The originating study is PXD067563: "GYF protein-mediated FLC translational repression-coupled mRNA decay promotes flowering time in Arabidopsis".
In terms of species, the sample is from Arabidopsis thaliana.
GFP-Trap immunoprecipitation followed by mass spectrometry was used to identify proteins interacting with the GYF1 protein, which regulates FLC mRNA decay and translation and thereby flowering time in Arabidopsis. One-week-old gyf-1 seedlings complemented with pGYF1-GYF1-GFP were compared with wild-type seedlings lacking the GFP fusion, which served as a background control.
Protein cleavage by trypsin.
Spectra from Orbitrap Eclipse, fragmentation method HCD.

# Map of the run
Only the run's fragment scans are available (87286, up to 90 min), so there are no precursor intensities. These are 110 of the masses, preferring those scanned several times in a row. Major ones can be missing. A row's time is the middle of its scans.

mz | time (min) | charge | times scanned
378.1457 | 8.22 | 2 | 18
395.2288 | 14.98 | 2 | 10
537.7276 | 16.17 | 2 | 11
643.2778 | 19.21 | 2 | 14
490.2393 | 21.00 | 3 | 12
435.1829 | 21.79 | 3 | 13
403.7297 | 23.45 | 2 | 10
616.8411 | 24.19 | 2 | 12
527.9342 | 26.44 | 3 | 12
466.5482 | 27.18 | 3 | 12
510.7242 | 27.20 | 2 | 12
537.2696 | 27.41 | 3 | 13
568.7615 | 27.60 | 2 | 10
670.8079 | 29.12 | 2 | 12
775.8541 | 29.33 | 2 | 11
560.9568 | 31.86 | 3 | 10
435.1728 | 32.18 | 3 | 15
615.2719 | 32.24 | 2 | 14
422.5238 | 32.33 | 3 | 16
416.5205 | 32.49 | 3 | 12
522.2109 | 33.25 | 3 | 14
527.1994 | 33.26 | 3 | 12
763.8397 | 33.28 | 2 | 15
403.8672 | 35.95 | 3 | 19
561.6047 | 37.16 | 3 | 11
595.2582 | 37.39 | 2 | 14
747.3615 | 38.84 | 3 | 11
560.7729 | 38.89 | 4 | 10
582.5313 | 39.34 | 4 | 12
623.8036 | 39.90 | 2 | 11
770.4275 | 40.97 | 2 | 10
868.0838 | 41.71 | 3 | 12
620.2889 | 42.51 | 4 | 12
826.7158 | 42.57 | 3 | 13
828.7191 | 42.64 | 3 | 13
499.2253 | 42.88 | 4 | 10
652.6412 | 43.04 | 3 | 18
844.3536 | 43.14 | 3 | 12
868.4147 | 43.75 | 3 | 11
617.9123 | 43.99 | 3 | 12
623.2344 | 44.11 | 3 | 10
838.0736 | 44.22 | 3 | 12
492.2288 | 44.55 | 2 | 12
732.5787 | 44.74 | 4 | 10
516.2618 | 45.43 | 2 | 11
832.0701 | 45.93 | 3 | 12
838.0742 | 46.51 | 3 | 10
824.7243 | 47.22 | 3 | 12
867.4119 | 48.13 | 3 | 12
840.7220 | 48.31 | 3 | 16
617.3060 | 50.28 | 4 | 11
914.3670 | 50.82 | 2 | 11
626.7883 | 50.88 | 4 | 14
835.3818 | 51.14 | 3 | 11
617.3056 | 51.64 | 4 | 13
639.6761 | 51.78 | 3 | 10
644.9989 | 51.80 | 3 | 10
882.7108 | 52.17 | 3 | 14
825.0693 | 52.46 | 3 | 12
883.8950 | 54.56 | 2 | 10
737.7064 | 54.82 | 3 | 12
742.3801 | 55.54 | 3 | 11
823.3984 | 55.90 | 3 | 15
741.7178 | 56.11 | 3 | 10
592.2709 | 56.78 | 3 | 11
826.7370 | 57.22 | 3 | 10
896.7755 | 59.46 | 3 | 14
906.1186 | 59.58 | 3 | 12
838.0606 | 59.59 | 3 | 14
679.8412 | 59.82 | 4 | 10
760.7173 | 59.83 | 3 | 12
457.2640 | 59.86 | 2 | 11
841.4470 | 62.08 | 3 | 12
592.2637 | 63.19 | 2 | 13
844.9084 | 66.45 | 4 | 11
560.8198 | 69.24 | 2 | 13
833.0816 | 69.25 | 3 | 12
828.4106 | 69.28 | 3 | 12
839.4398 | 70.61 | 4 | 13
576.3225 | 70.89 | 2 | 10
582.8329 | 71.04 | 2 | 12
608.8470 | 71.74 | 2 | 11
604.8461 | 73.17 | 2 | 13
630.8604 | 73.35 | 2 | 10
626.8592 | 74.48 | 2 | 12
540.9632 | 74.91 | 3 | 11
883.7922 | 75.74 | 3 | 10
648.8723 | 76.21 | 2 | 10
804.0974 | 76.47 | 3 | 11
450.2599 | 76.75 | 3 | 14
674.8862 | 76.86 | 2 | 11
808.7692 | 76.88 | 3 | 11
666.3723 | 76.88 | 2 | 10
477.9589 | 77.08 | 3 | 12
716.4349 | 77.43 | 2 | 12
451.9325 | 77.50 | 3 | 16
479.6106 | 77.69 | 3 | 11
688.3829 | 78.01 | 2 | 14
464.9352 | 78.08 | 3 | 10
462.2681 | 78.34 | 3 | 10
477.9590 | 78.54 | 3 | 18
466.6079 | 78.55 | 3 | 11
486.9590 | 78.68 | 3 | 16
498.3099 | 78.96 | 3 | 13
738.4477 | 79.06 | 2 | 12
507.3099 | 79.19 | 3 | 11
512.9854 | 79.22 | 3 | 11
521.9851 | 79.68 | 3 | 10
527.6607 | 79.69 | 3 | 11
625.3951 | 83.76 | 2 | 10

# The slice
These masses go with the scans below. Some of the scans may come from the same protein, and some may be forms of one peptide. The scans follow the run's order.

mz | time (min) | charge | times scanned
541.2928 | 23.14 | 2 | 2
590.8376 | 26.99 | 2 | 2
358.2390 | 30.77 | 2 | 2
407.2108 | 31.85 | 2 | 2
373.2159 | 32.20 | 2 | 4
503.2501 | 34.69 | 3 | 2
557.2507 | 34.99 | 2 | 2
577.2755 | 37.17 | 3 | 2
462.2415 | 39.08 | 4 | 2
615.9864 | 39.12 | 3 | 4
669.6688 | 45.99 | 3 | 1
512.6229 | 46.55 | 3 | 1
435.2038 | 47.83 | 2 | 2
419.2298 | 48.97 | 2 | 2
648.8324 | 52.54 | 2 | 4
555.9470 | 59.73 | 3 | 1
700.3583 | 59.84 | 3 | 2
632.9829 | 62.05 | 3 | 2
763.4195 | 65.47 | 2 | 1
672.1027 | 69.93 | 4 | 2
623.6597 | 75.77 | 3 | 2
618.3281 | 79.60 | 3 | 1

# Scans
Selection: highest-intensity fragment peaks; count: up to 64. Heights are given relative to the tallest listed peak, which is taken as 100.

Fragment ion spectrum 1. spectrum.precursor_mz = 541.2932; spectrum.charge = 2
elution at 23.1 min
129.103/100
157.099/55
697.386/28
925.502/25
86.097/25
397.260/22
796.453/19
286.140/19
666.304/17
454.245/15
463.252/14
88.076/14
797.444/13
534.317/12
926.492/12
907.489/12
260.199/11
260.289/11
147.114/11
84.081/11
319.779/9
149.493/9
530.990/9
Sequences that fit:
1. GVEVYHHLK (very high, 99%)
Source protein: Bifunctional enolase 2/transcriptional activator (ENO2, P25696)
Explained peaks: 147.114 y1 | 260.199 y2 | 397.260 y3 | 534.317 y4 | 697.386 y5 | 796.453 y6 | 925.502 y7 | 463.252 y7^2 | 157.099 b2 | 286.140 b3 | 907.489 y7-H2O | 454.245 y7-H2O^2 | 129.103 a2 | 84.081 imm K-NH3 | 86.097 imm L/I

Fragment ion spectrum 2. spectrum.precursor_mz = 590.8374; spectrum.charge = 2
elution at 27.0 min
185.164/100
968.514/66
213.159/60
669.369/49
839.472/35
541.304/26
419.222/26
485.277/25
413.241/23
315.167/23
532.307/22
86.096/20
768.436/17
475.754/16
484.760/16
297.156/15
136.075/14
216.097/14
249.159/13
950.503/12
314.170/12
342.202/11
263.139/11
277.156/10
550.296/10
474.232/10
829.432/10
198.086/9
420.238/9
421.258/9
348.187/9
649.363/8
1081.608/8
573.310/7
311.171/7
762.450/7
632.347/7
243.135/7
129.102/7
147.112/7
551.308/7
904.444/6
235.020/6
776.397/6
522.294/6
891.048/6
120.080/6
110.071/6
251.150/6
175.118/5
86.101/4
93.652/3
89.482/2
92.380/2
Sequences that fit:
1. VLEAVHIASNK (very high, 99%)
Source protein: Serine hydroxymethyltransferase 1, mitochondrial (SHM1, Q9SZJ5)
Explained peaks: 147.112 y1 | 348.187 y3 | 419.222 y4 | 532.307 y5 | 669.369 y6 | 768.436 y7 | 839.472 y8 | 420.238 y8^2 | 968.514 y9 | 484.760 y9^2 | 1081.608 y10 | 541.304 y10^2 | 213.159 b2 | 342.202 b3 | 413.241 b4 | 649.363 b6 | 762.450 b7 | 129.102 y1-H2O | 950.503 y9-H2O | 475.754 y9-H2O^2 | 185.164 a2 | 243.135 int LE | 251.150 int HI | 314.170 int LEA | 421.258 int AVHI | 86.096 imm L/I | 110.071 imm H

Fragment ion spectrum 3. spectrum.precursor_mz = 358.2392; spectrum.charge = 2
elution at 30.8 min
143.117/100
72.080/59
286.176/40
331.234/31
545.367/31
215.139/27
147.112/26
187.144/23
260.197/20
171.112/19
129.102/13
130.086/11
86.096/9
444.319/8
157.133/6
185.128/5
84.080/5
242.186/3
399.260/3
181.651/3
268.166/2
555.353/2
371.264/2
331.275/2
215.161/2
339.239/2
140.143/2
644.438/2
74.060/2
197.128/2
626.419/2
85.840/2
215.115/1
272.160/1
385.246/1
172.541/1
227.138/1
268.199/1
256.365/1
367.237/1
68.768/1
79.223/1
Sequences that fit:
1. AVTIALK (very high, 99%)
Source protein: Serine hydroxymethyltransferase 1, mitochondrial (SHM1, Q9SZJ5)
Explained peaks: 147.112 y1 | 260.197 y2 | 331.234 y3 | 444.319 y4 | 545.367 y5 | 644.438 y6 | 171.112 b2 | 272.160 b3 | 385.246 b4 | 129.102 y1-H2O | 130.086 y1-NH3 | 242.186 y2-H2O | 626.419 y6-H2O | 367.237 b4-H2O | 143.117 a2 | 157.133 int IA-CO | 185.128 int IA | 187.144 int TI-CO | 197.128 int TI-H2O | 215.139 int TI | 268.166 int TIA-H2O | 286.176 int TIA | 399.260 int TIAL | 72.080 imm V | 74.060 imm T | 84.080 imm K-NH3 | 86.096 imm L/I

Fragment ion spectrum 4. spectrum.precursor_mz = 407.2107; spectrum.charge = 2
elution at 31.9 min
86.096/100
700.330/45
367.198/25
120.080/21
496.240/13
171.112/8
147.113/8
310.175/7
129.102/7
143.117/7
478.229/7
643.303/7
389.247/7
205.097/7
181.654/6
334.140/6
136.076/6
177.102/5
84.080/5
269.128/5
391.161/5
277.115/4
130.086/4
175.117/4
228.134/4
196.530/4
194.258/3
Sequences that fit:
1. LGFEGYK (very high, 99%)
Source protein: Glutamate decarboxylase 2 (GAD2, Q42472) (or a close relative)
Explained peaks: 147.113 y1 | 310.175 y2 | 367.198 y3 | 496.240 y4 | 643.303 y5 | 700.330 y6 | 171.112 b2 | 129.102 y1-H2O | 130.086 y1-NH3 | 478.229 y4-H2O | 143.117 a2 | 177.102 int GF-CO | 205.097 int GF | 334.140 int GFE | 391.161 int GFEG | 84.080 imm K-NH3 | 86.096 imm L/I | 120.080 imm F | 136.076 imm Y

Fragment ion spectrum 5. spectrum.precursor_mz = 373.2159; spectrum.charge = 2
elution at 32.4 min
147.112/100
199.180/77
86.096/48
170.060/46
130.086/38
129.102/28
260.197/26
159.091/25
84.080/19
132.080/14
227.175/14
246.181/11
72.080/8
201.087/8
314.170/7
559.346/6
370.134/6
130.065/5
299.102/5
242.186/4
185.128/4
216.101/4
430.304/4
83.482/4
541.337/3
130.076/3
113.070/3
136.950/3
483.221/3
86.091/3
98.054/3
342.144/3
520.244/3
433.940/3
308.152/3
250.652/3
Sequences that fit: no reliable match

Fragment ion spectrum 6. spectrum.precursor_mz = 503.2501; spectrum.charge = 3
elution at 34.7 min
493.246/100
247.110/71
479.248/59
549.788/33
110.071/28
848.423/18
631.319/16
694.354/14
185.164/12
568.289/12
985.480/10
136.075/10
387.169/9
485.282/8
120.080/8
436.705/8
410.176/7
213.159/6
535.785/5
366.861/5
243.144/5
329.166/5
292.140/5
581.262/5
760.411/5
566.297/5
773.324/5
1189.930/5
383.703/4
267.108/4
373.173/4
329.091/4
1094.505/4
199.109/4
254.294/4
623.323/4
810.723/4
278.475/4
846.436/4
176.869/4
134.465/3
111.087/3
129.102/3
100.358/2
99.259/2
Sequences that fit:
1. LVEHSGAPGHIYPM (very high, 99%)
Source protein: Glycerol-3-phosphate acyltransferase, chloroplastic (ATS1, Q43307)
Explained peaks: 247.110 y2 | 410.176 y3 | 213.159 b2 | 566.297 b5 | 623.323 b6 | 694.354 b7 | 848.423 b9 | 985.480 b10 | 493.246 b10^2 | 549.788 b11^2 | 631.319 b12^2 | 185.164 a2 | 267.108 int EH | 292.140 int PGH | 568.289 int PGHIY | 110.071 imm H | 136.075 imm Y

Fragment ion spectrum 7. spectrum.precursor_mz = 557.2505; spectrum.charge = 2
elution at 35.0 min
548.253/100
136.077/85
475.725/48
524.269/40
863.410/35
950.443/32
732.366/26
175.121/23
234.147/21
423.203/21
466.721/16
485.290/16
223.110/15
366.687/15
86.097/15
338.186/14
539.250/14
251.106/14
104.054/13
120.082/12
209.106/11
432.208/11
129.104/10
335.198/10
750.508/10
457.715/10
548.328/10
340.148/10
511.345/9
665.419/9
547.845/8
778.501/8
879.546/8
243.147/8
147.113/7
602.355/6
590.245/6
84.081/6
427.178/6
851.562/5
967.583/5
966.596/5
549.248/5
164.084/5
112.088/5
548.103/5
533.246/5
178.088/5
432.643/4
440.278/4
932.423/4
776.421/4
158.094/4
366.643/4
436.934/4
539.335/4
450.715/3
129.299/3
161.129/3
Sequences that fit: no confident match

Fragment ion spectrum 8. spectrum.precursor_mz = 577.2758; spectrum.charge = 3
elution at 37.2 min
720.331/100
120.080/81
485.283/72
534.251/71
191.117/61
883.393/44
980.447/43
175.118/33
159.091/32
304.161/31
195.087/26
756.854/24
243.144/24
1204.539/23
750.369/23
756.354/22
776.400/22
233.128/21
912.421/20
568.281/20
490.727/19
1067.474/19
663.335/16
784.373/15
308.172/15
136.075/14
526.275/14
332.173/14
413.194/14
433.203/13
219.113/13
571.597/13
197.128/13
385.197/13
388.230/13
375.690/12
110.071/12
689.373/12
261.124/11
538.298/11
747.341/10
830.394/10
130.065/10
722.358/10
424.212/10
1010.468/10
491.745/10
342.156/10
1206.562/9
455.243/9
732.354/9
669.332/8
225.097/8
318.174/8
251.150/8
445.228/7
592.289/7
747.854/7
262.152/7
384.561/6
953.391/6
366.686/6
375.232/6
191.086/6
Sequences that fit:
1. AFGHIHSPYWTEER (very high, 99%)
Source protein: hypothetical protein (AT9943_LOCUS15100, A0A7G2EYH0)
Explained peaks: 175.118 y1 | 304.161 y2 | 433.203 y3 | 534.251 y4 | 720.331 y5 | 883.393 y6 | 980.447 y7 | 490.727 y7^2 | 1067.474 y8 | 1204.539 y9 | 756.354 y12^2 | 219.113 b2 | 413.194 b4 | 526.275 b5 | 663.335 b6 | 332.173 b6^2 | 750.369 b7 | 375.690 b7^2 | 424.212 b8^2 | 732.354 b7-H2O | 366.686 b7-H2O^2 | 191.117 a2 | 385.197 a4 | 571.597 p-NH3^3 | 195.087 int GH | 225.097 int HS | 233.128 int PY-CO | 251.150 int HI | 261.124 int PY | 308.172 int GHI | 342.156 int FGH | 445.228 int GHIH | 455.243 int FGHI | 110.071 imm H | 120.080 imm F | 136.075 imm Y | 159.091 imm W | 756.854 y12^2 iso1

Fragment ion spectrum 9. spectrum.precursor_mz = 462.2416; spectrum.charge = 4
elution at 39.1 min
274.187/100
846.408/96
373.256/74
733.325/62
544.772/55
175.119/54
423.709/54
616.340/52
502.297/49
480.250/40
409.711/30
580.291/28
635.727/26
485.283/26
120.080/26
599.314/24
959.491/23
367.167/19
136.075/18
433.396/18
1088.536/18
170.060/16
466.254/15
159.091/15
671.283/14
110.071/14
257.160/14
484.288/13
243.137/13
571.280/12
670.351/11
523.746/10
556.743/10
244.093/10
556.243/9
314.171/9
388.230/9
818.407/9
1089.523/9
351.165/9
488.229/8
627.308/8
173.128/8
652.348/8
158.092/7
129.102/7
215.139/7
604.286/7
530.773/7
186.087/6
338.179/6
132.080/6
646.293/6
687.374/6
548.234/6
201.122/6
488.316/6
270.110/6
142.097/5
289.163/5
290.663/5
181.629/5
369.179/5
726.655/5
Sequences that fit:
1. ISHHEEIIEAANEVVR (very high, 99%)
Source protein: Tripeptidyl-peptidase 2 (TPP2, F4JVN6)
Explained peaks: 175.119 y1 | 274.187 y2 | 373.256 y3 | 502.297 y4 | 616.340 y5 | 687.374 y6 | 201.122 b2 | 338.179 b3 | 604.286 b5 | 733.325 b6 | 367.167 b6^2 | 846.408 b7 | 423.709 b7^2 | 959.491 b8 | 480.250 b8^2 | 1088.536 b9 | 544.772 b9^2 | 580.291 b10^2 | 158.092 y1-NH3 | 257.160 y2-NH3 | 484.288 y4-H2O | 243.137 y4-NH3^2 | 599.314 y5-NH3 | 670.351 y6-NH3 | 571.280 b10-H2O^2 | 173.128 a2 | 186.087 int AN | 244.093 int NE | 314.171 int IEA | 110.071 imm H

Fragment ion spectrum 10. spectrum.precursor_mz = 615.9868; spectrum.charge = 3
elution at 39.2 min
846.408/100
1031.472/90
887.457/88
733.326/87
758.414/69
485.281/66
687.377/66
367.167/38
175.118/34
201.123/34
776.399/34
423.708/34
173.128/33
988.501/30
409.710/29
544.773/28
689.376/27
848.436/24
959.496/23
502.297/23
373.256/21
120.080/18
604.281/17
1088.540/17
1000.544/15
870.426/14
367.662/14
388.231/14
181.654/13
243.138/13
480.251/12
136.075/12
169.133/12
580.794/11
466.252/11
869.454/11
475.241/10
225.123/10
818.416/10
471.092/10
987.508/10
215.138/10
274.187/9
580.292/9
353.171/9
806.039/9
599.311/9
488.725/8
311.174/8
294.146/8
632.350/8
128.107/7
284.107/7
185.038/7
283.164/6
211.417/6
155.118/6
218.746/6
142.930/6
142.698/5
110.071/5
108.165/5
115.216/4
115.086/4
Same neutral mass as scan 9, in a different charge state and at about the same time. The peaks in common include scan 9's b9, b9^2, b10^2, y1, y2, y3, y4 and y6.
Sequences that fit:
1. ISHHEEIIEAANEVVR (very high, 99%)
Source protein: Tripeptidyl-peptidase 2 (TPP2, F4JVN6)
Explained peaks: 175.118 y1 | 274.187 y2 | 373.256 y3 | 502.297 y4 | 687.377 y6 | 758.414 y7 | 887.457 y8 | 1000.544 y9 | 201.123 b2 | 475.241 b4 | 604.281 b5 | 733.326 b6 | 367.167 b6^2 | 846.408 b7 | 423.708 b7^2 | 959.496 b8 | 480.251 b8^2 | 1088.540 b9 | 544.773 b9^2 | 580.292 b10^2 | 243.138 y4-NH3^2 | 599.311 y5-NH3 | 869.454 y8-H2O | 870.426 y8-NH3 | 173.128 a2 | 818.416 a7 | 110.071 imm H | 580.794 b10^2 iso1

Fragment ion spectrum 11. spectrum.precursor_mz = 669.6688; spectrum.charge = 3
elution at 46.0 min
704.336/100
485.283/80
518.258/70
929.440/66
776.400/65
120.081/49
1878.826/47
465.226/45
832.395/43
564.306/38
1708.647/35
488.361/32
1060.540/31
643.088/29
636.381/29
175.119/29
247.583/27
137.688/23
Sequences that fit:
1. ILEHALAESNPQWVEDR (high, 90%)
Source protein: tRNA uridine 5-carboxymethylaminomethyl modification enzyme C-terminal subdomain domain-containing protein (AXX17_At2g08580, A0A178VS88)
Explained peaks: 175.119 y1 | 518.258 y4 | 704.336 y5 | 832.395 y6 | 929.440 y7 | 465.226 y7^2 | 564.306 b5 | 1060.540 b10-H2O

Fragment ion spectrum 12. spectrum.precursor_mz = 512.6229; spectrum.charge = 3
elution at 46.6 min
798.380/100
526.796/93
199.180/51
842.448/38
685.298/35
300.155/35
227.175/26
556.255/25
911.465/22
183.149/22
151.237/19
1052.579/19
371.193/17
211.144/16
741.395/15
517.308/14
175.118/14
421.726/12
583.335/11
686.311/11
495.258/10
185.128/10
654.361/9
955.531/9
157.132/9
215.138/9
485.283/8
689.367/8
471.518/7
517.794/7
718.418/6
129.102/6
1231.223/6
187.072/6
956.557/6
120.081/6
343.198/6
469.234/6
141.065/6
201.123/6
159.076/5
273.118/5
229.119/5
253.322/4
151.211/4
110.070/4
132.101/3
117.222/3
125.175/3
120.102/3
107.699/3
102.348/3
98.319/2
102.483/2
Sequences that fit:
1. ADLAIPITSHASLAR (very high, 99%)
Source protein: Ferritin-1, chloroplastic (FER1, Q39101)
Explained peaks: 175.118 y1 | 517.308 y5 | 654.361 y6 | 741.395 y7 | 842.448 y8 | 421.726 y8^2 | 955.531 y9 | 1052.579 y10 | 526.796 y10^2 | 583.335 y11^2 | 187.072 b2 | 300.155 b3 | 371.193 b4 | 517.794 y10-H2O^2 | 159.076 a2 | 343.198 a4 | 110.070 imm H

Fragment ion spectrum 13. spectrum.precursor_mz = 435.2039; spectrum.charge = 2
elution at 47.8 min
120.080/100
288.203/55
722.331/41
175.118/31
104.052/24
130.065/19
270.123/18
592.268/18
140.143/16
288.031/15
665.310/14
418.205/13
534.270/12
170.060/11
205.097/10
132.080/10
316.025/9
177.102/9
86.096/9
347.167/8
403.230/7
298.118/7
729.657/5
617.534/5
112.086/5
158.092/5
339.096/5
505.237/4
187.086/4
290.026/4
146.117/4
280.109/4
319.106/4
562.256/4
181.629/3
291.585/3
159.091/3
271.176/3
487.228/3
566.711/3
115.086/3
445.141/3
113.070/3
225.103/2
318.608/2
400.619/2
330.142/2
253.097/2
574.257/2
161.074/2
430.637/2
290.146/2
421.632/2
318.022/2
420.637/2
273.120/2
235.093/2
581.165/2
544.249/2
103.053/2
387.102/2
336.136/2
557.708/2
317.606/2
Sequences that fit:
1. FGMMDLR (very high, 99%)
Source protein: AmmeMemoRadiSam system protein B (At2g25280, Q9SIR5)
Explained peaks: 175.118 y1 | 288.203 y2 | 403.230 y3 | 534.270 y4 | 665.310 y5 | 722.331 y6 | 205.097 b2 | 336.136 b3 | 158.092 y1-NH3 | 271.176 y2-NH3 | 187.086 b2-H2O | 177.102 a2 | 86.096 imm L/I | 104.052 imm M | 112.086 imm R-NH3 | 120.080 imm F

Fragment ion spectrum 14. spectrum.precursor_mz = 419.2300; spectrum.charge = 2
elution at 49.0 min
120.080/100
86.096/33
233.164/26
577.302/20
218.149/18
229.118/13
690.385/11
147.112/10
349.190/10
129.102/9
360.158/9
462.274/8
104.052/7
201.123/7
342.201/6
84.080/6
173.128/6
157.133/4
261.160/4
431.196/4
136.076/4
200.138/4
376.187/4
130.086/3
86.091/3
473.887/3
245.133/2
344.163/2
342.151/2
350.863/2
Sequences that fit:
1. FLDLMAK (very high, 99%)
Source protein: Probable calcium-binding protein CML13 (CML13, Q94AZ4) (or a close relative)
Explained peaks: 147.112 y1 | 218.149 y2 | 349.190 y3 | 462.274 y4 | 577.302 y5 | 690.385 y6 | 261.160 b2 | 376.187 b3 | 129.102 y1-H2O | 130.086 y1-NH3 | 200.138 y2-H2O | 201.123 y2-NH3 | 233.164 a2 | 229.118 int LD | 245.133 int LM | 342.201 int LDL | 360.158 int DLM | 431.196 int DLMA | 84.080 imm K-NH3 | 86.096 imm L/I | 104.052 imm M | 120.080 imm F

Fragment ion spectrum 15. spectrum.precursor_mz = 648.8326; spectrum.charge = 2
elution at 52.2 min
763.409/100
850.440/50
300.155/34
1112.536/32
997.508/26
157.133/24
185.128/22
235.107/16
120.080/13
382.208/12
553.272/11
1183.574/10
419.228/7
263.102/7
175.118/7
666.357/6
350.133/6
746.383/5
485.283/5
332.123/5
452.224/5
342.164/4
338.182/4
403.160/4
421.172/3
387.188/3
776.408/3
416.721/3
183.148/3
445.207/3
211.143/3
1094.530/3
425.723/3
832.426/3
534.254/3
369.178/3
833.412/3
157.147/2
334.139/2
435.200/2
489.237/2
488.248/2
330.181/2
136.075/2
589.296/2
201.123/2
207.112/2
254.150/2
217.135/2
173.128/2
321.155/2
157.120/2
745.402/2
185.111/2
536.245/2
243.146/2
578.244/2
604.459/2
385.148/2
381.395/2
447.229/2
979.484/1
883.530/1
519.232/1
Sequences that fit:
1. LADFSPLTNYR (very high, 99%)
Source protein: Tripeptidyl-peptidase 2 (TPP2, F4JVN6)
Explained peaks: 175.118 y1 | 338.182 y2 | 452.224 y3 | 553.272 y4 | 666.357 y5 | 763.409 y6 | 382.208 y6^2 | 850.440 y7 | 425.723 y7^2 | 997.508 y8 | 1112.536 y9 | 1183.574 y10 | 185.128 b2 | 300.155 b3 | 534.254 b5 | 321.155 y2-NH3 | 435.200 y3-NH3 | 536.245 y4-NH3 | 745.402 y6-H2O | 746.383 y6-NH3 | 832.426 y7-H2O | 833.412 y7-NH3 | 416.721 y7-H2O^2 | 1094.530 y9-H2O | 157.133 a2 | 183.148 int PL-CO | 207.112 int FS-CO | 211.143 int PL | 235.107 int FS | 263.102 int DF | 332.123 int DFS-H2O | 334.139 int ADF | 350.133 int DFS | 421.172 int ADFS | 589.296 int PLTNY | 120.080 imm F | 136.075 imm Y

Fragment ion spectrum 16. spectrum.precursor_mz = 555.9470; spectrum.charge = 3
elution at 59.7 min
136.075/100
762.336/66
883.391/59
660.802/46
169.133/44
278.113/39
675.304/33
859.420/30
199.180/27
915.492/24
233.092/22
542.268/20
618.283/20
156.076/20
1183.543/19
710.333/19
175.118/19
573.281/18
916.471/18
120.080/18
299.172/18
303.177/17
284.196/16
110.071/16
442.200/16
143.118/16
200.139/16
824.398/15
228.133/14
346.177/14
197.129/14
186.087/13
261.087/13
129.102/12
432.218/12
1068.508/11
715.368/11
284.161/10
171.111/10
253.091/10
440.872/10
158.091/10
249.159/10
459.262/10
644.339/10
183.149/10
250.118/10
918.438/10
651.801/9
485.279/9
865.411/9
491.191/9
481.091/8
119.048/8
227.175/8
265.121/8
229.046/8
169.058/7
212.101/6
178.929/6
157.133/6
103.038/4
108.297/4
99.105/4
Sequences that fit:
1. GLLYLGMGVSGGEEGAR (very high, 99%)
Source protein: 6-phosphogluconate dehydrogenase, decarboxylating 3, chloroplastic (PGD3, Q9FFR3) (or a close relative)
Explained peaks: 175.118 y1 | 303.177 y3 | 432.218 y4 | 618.283 y6 | 675.304 y7 | 762.336 y8 | 171.111 b2 | 284.196 b3 | 158.091 y1-NH3 | 143.118 a2 | 136.075 imm Y

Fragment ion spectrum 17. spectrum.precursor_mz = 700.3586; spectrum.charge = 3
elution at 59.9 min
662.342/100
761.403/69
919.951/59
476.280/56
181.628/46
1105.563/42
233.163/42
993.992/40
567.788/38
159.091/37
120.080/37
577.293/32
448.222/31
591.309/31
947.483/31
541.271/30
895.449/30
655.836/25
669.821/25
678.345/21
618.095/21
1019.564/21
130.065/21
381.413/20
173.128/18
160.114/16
Sequences that fit:
1. LFDERPHVSAWVADITSR (very high, 99%)
Source protein: Glutathione S-transferase F6 (GSTF6, P42760) (or a close relative)
Explained peaks: 476.280 y4 | 591.309 y5 | 662.342 y6 | 761.403 y7 | 947.483 y8 | 1105.563 y10 | 919.951 y16^2 | 895.449 b7 | 448.222 b7^2 | 541.271 b9^2 | 669.821 b11^2 | 567.788 b10-H2O^2 | 233.163 a2 | 120.080 imm F | 159.091 imm W

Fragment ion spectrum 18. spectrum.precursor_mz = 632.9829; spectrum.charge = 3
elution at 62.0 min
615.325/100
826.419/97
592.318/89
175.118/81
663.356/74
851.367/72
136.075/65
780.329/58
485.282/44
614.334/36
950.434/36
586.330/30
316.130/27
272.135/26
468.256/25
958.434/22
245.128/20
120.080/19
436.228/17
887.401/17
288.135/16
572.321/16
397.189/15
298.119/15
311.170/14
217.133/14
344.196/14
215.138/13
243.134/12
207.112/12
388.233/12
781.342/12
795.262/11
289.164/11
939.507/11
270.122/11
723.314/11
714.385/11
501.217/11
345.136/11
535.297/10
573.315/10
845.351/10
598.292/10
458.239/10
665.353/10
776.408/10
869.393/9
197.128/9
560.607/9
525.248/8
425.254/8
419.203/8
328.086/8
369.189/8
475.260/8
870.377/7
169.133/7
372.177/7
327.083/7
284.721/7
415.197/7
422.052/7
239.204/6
Sequences that fit:
1. IEEELGSEAIYAGVNFR (very high, 99%)
Source protein: Bifunctional enolase 2/transcriptional activator (ENO2, P25696)
Explained peaks: 175.118 y1 | 436.228 y3 | 535.297 y4 | 592.318 y5 | 663.356 y6 | 826.419 y7 | 939.507 y8 | 243.134 b2 | 372.177 b3 | 501.217 b4 | 887.401 b8 | 958.434 b9 | 419.203 y3-NH3 | 869.393 b8-H2O | 215.138 a2 | 120.080 imm F | 136.075 imm Y

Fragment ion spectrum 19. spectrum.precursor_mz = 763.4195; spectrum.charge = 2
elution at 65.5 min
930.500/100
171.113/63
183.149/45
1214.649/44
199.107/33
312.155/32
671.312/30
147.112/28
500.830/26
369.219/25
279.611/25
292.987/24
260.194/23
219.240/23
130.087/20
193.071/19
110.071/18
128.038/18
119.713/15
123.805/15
Sequences that fit:
1. TPIGNLPVDVEMIK (high, 90%)
Source protein: AmmeMemoRadiSam system protein B (At2g25280, Q9SIR5)
Explained peaks: 147.112 y1 | 260.194 y2 | 930.500 y8 | 1214.649 y11 | 199.107 b2 | 369.219 b4 | 130.087 y1-NH3 | 171.113 a2 | 312.155 int PVD | 671.312 int PVDVEM

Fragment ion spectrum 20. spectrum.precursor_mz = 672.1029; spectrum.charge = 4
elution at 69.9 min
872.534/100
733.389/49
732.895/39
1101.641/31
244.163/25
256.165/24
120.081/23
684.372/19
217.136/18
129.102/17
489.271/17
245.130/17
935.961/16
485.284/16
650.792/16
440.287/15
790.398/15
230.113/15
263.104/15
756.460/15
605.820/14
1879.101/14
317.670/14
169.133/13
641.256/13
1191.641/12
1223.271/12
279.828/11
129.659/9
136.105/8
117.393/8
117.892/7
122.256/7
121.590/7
Sequences that fit:
1. GVVIAIFDSGFDPSAAGLHVTSDGKPK (high, 90%)
Source protein: Tripeptidyl-peptidase 2 (TPP2, F4JVN6)
Explained peaks: 244.163 y2 | 684.372 y14^2 | 732.895 y15^2 | 790.398 y16^2 | 935.961 y19^2 | 256.165 b3 | 440.287 b5 | 1191.641 y12-H2O | 129.102 a2 | 230.113 int SAA | 120.081 imm F

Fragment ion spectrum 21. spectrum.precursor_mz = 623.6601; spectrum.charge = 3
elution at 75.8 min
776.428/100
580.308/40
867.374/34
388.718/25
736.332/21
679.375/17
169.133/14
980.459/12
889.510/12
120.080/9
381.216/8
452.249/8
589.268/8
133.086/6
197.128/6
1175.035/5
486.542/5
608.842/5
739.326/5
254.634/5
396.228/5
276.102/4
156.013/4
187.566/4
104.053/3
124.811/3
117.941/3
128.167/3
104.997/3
Sequences that fit:
1. LAM[Oxidation]QEFMILPVGAASFK (very high, 99%)
Source protein: Bifunctional enolase 2/transcriptional activator (ENO2, P25696)
Explained peaks: 381.216 y3 | 452.249 y4 | 580.308 y6 | 679.375 y7 | 776.428 y8 | 388.718 y8^2 | 889.510 y9 | 589.268 b5 | 736.332 b6 | 867.374 b7 | 980.459 b8 | 169.133 int PV-CO | 197.128 int PV | 276.102 int M[Oxidation]Q | 104.053 imm M | 120.080 imm F

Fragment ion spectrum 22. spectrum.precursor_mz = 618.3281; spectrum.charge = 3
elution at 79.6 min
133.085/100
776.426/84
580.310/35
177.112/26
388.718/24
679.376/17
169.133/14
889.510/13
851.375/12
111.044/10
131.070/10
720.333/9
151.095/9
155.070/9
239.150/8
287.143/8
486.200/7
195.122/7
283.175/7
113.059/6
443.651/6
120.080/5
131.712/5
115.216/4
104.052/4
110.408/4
Against scan 21, the neutral mass is about 16.00 Da lighter. The peaks in common include that scan's y6, y7, y8, y8^2 and y9. Moved by the same mass: scan 21's b6 to 720.333, b7 to 851.375.
Sequences that fit:
1. LAMQEFMILPVGAASFK (high, 90%)
Source protein: Bifunctional enolase 2/transcriptional activator (ENO2, P25696)
Explained peaks: 580.310 y6 | 679.376 y7 | 776.426 y8 | 388.718 y8^2 | 889.510 y9 | 720.333 b6 | 851.375 b7 | 104.052 imm M | 120.080 imm F

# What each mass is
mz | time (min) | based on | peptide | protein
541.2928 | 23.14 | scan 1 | GVEVYHHLK | ENO2
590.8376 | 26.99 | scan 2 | VLEAVHIASNK | SHM1
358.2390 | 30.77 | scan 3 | AVTIALK | SHM1
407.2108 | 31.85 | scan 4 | LGFEGYK | GAD2 (or a close relative)
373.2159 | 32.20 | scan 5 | not assigned | -
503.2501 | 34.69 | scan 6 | LVEHSGAPGHIYPM | ATS1
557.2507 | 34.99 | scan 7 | not assigned | -
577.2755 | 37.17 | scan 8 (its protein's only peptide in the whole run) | AFGHIHSPYWTEER | hypothetical protein (A0A7G2EYH0) (rests on one peptide)
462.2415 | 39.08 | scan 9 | ISHHEEIIEAANEVVR | TPP2
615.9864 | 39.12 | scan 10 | ISHHEEIIEAANEVVR | TPP2
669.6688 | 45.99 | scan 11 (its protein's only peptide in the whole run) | ILEHALAESNPQWVEDR | tRNA uridine 5-carboxymethylaminomethyl modification enzyme C-terminal subdomain domain-containing protein (A0A178VS88) (rests on one peptide)
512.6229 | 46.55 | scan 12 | ADLAIPITSHASLAR | FER1
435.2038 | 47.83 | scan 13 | FGMMDLR | AmmeMemoRadiSam system protein B (Q9SIR5)
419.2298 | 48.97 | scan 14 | FLDLMAK | CML13 (or a close relative)
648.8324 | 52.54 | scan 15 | LADFSPLTNYR | TPP2
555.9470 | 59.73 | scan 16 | GLLYLGMGVSGGEEGAR | PGD3 (or a close relative)
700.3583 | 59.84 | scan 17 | LFDERPHVSAWVADITSR | GSTF6 (or a close relative)
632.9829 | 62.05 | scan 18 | IEEELGSEAIYAGVNFR | ENO2
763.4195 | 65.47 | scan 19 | TPIGNLPVDVEMIK | AmmeMemoRadiSam system protein B (Q9SIR5)
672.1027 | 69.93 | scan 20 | GVVIAIFDSGFDPSAAGLHVTSDGKPK | TPP2
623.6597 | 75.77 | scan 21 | LAM[Oxidation]QEFMILPVGAASFK | ENO2
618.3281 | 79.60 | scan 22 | LAMQEFMILPVGAASFK | ENO2

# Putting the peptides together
- Scans 1, 18, 21 and 22: 3 peptides of Bifunctional enolase 2/transcriptional activator (ENO2, P25696). These scans cover residues 168-184, 190-198 and 422-438 of its 444 residues.
- Scans 2 and 3: 2 peptides of Serine hydroxymethyltransferase 1, mitochondrial (SHM1, Q9SZJ5). These scans cover residues 404-414 and 456-462 of its 517 residues.
- Scans 9, 10, 15 and 20: 3 peptides of Tripeptidyl-peptidase 2 (TPP2, F4JVN6). These scans cover residues 138-164, 326-336 and 1205-1220 of its 1380 residues.
- Scans 13 and 19: 2 peptides of AmmeMemoRadiSam system protein B (At2g25280, Q9SIR5). These scans cover residues 96-109 and 117-123 of its 291 residues.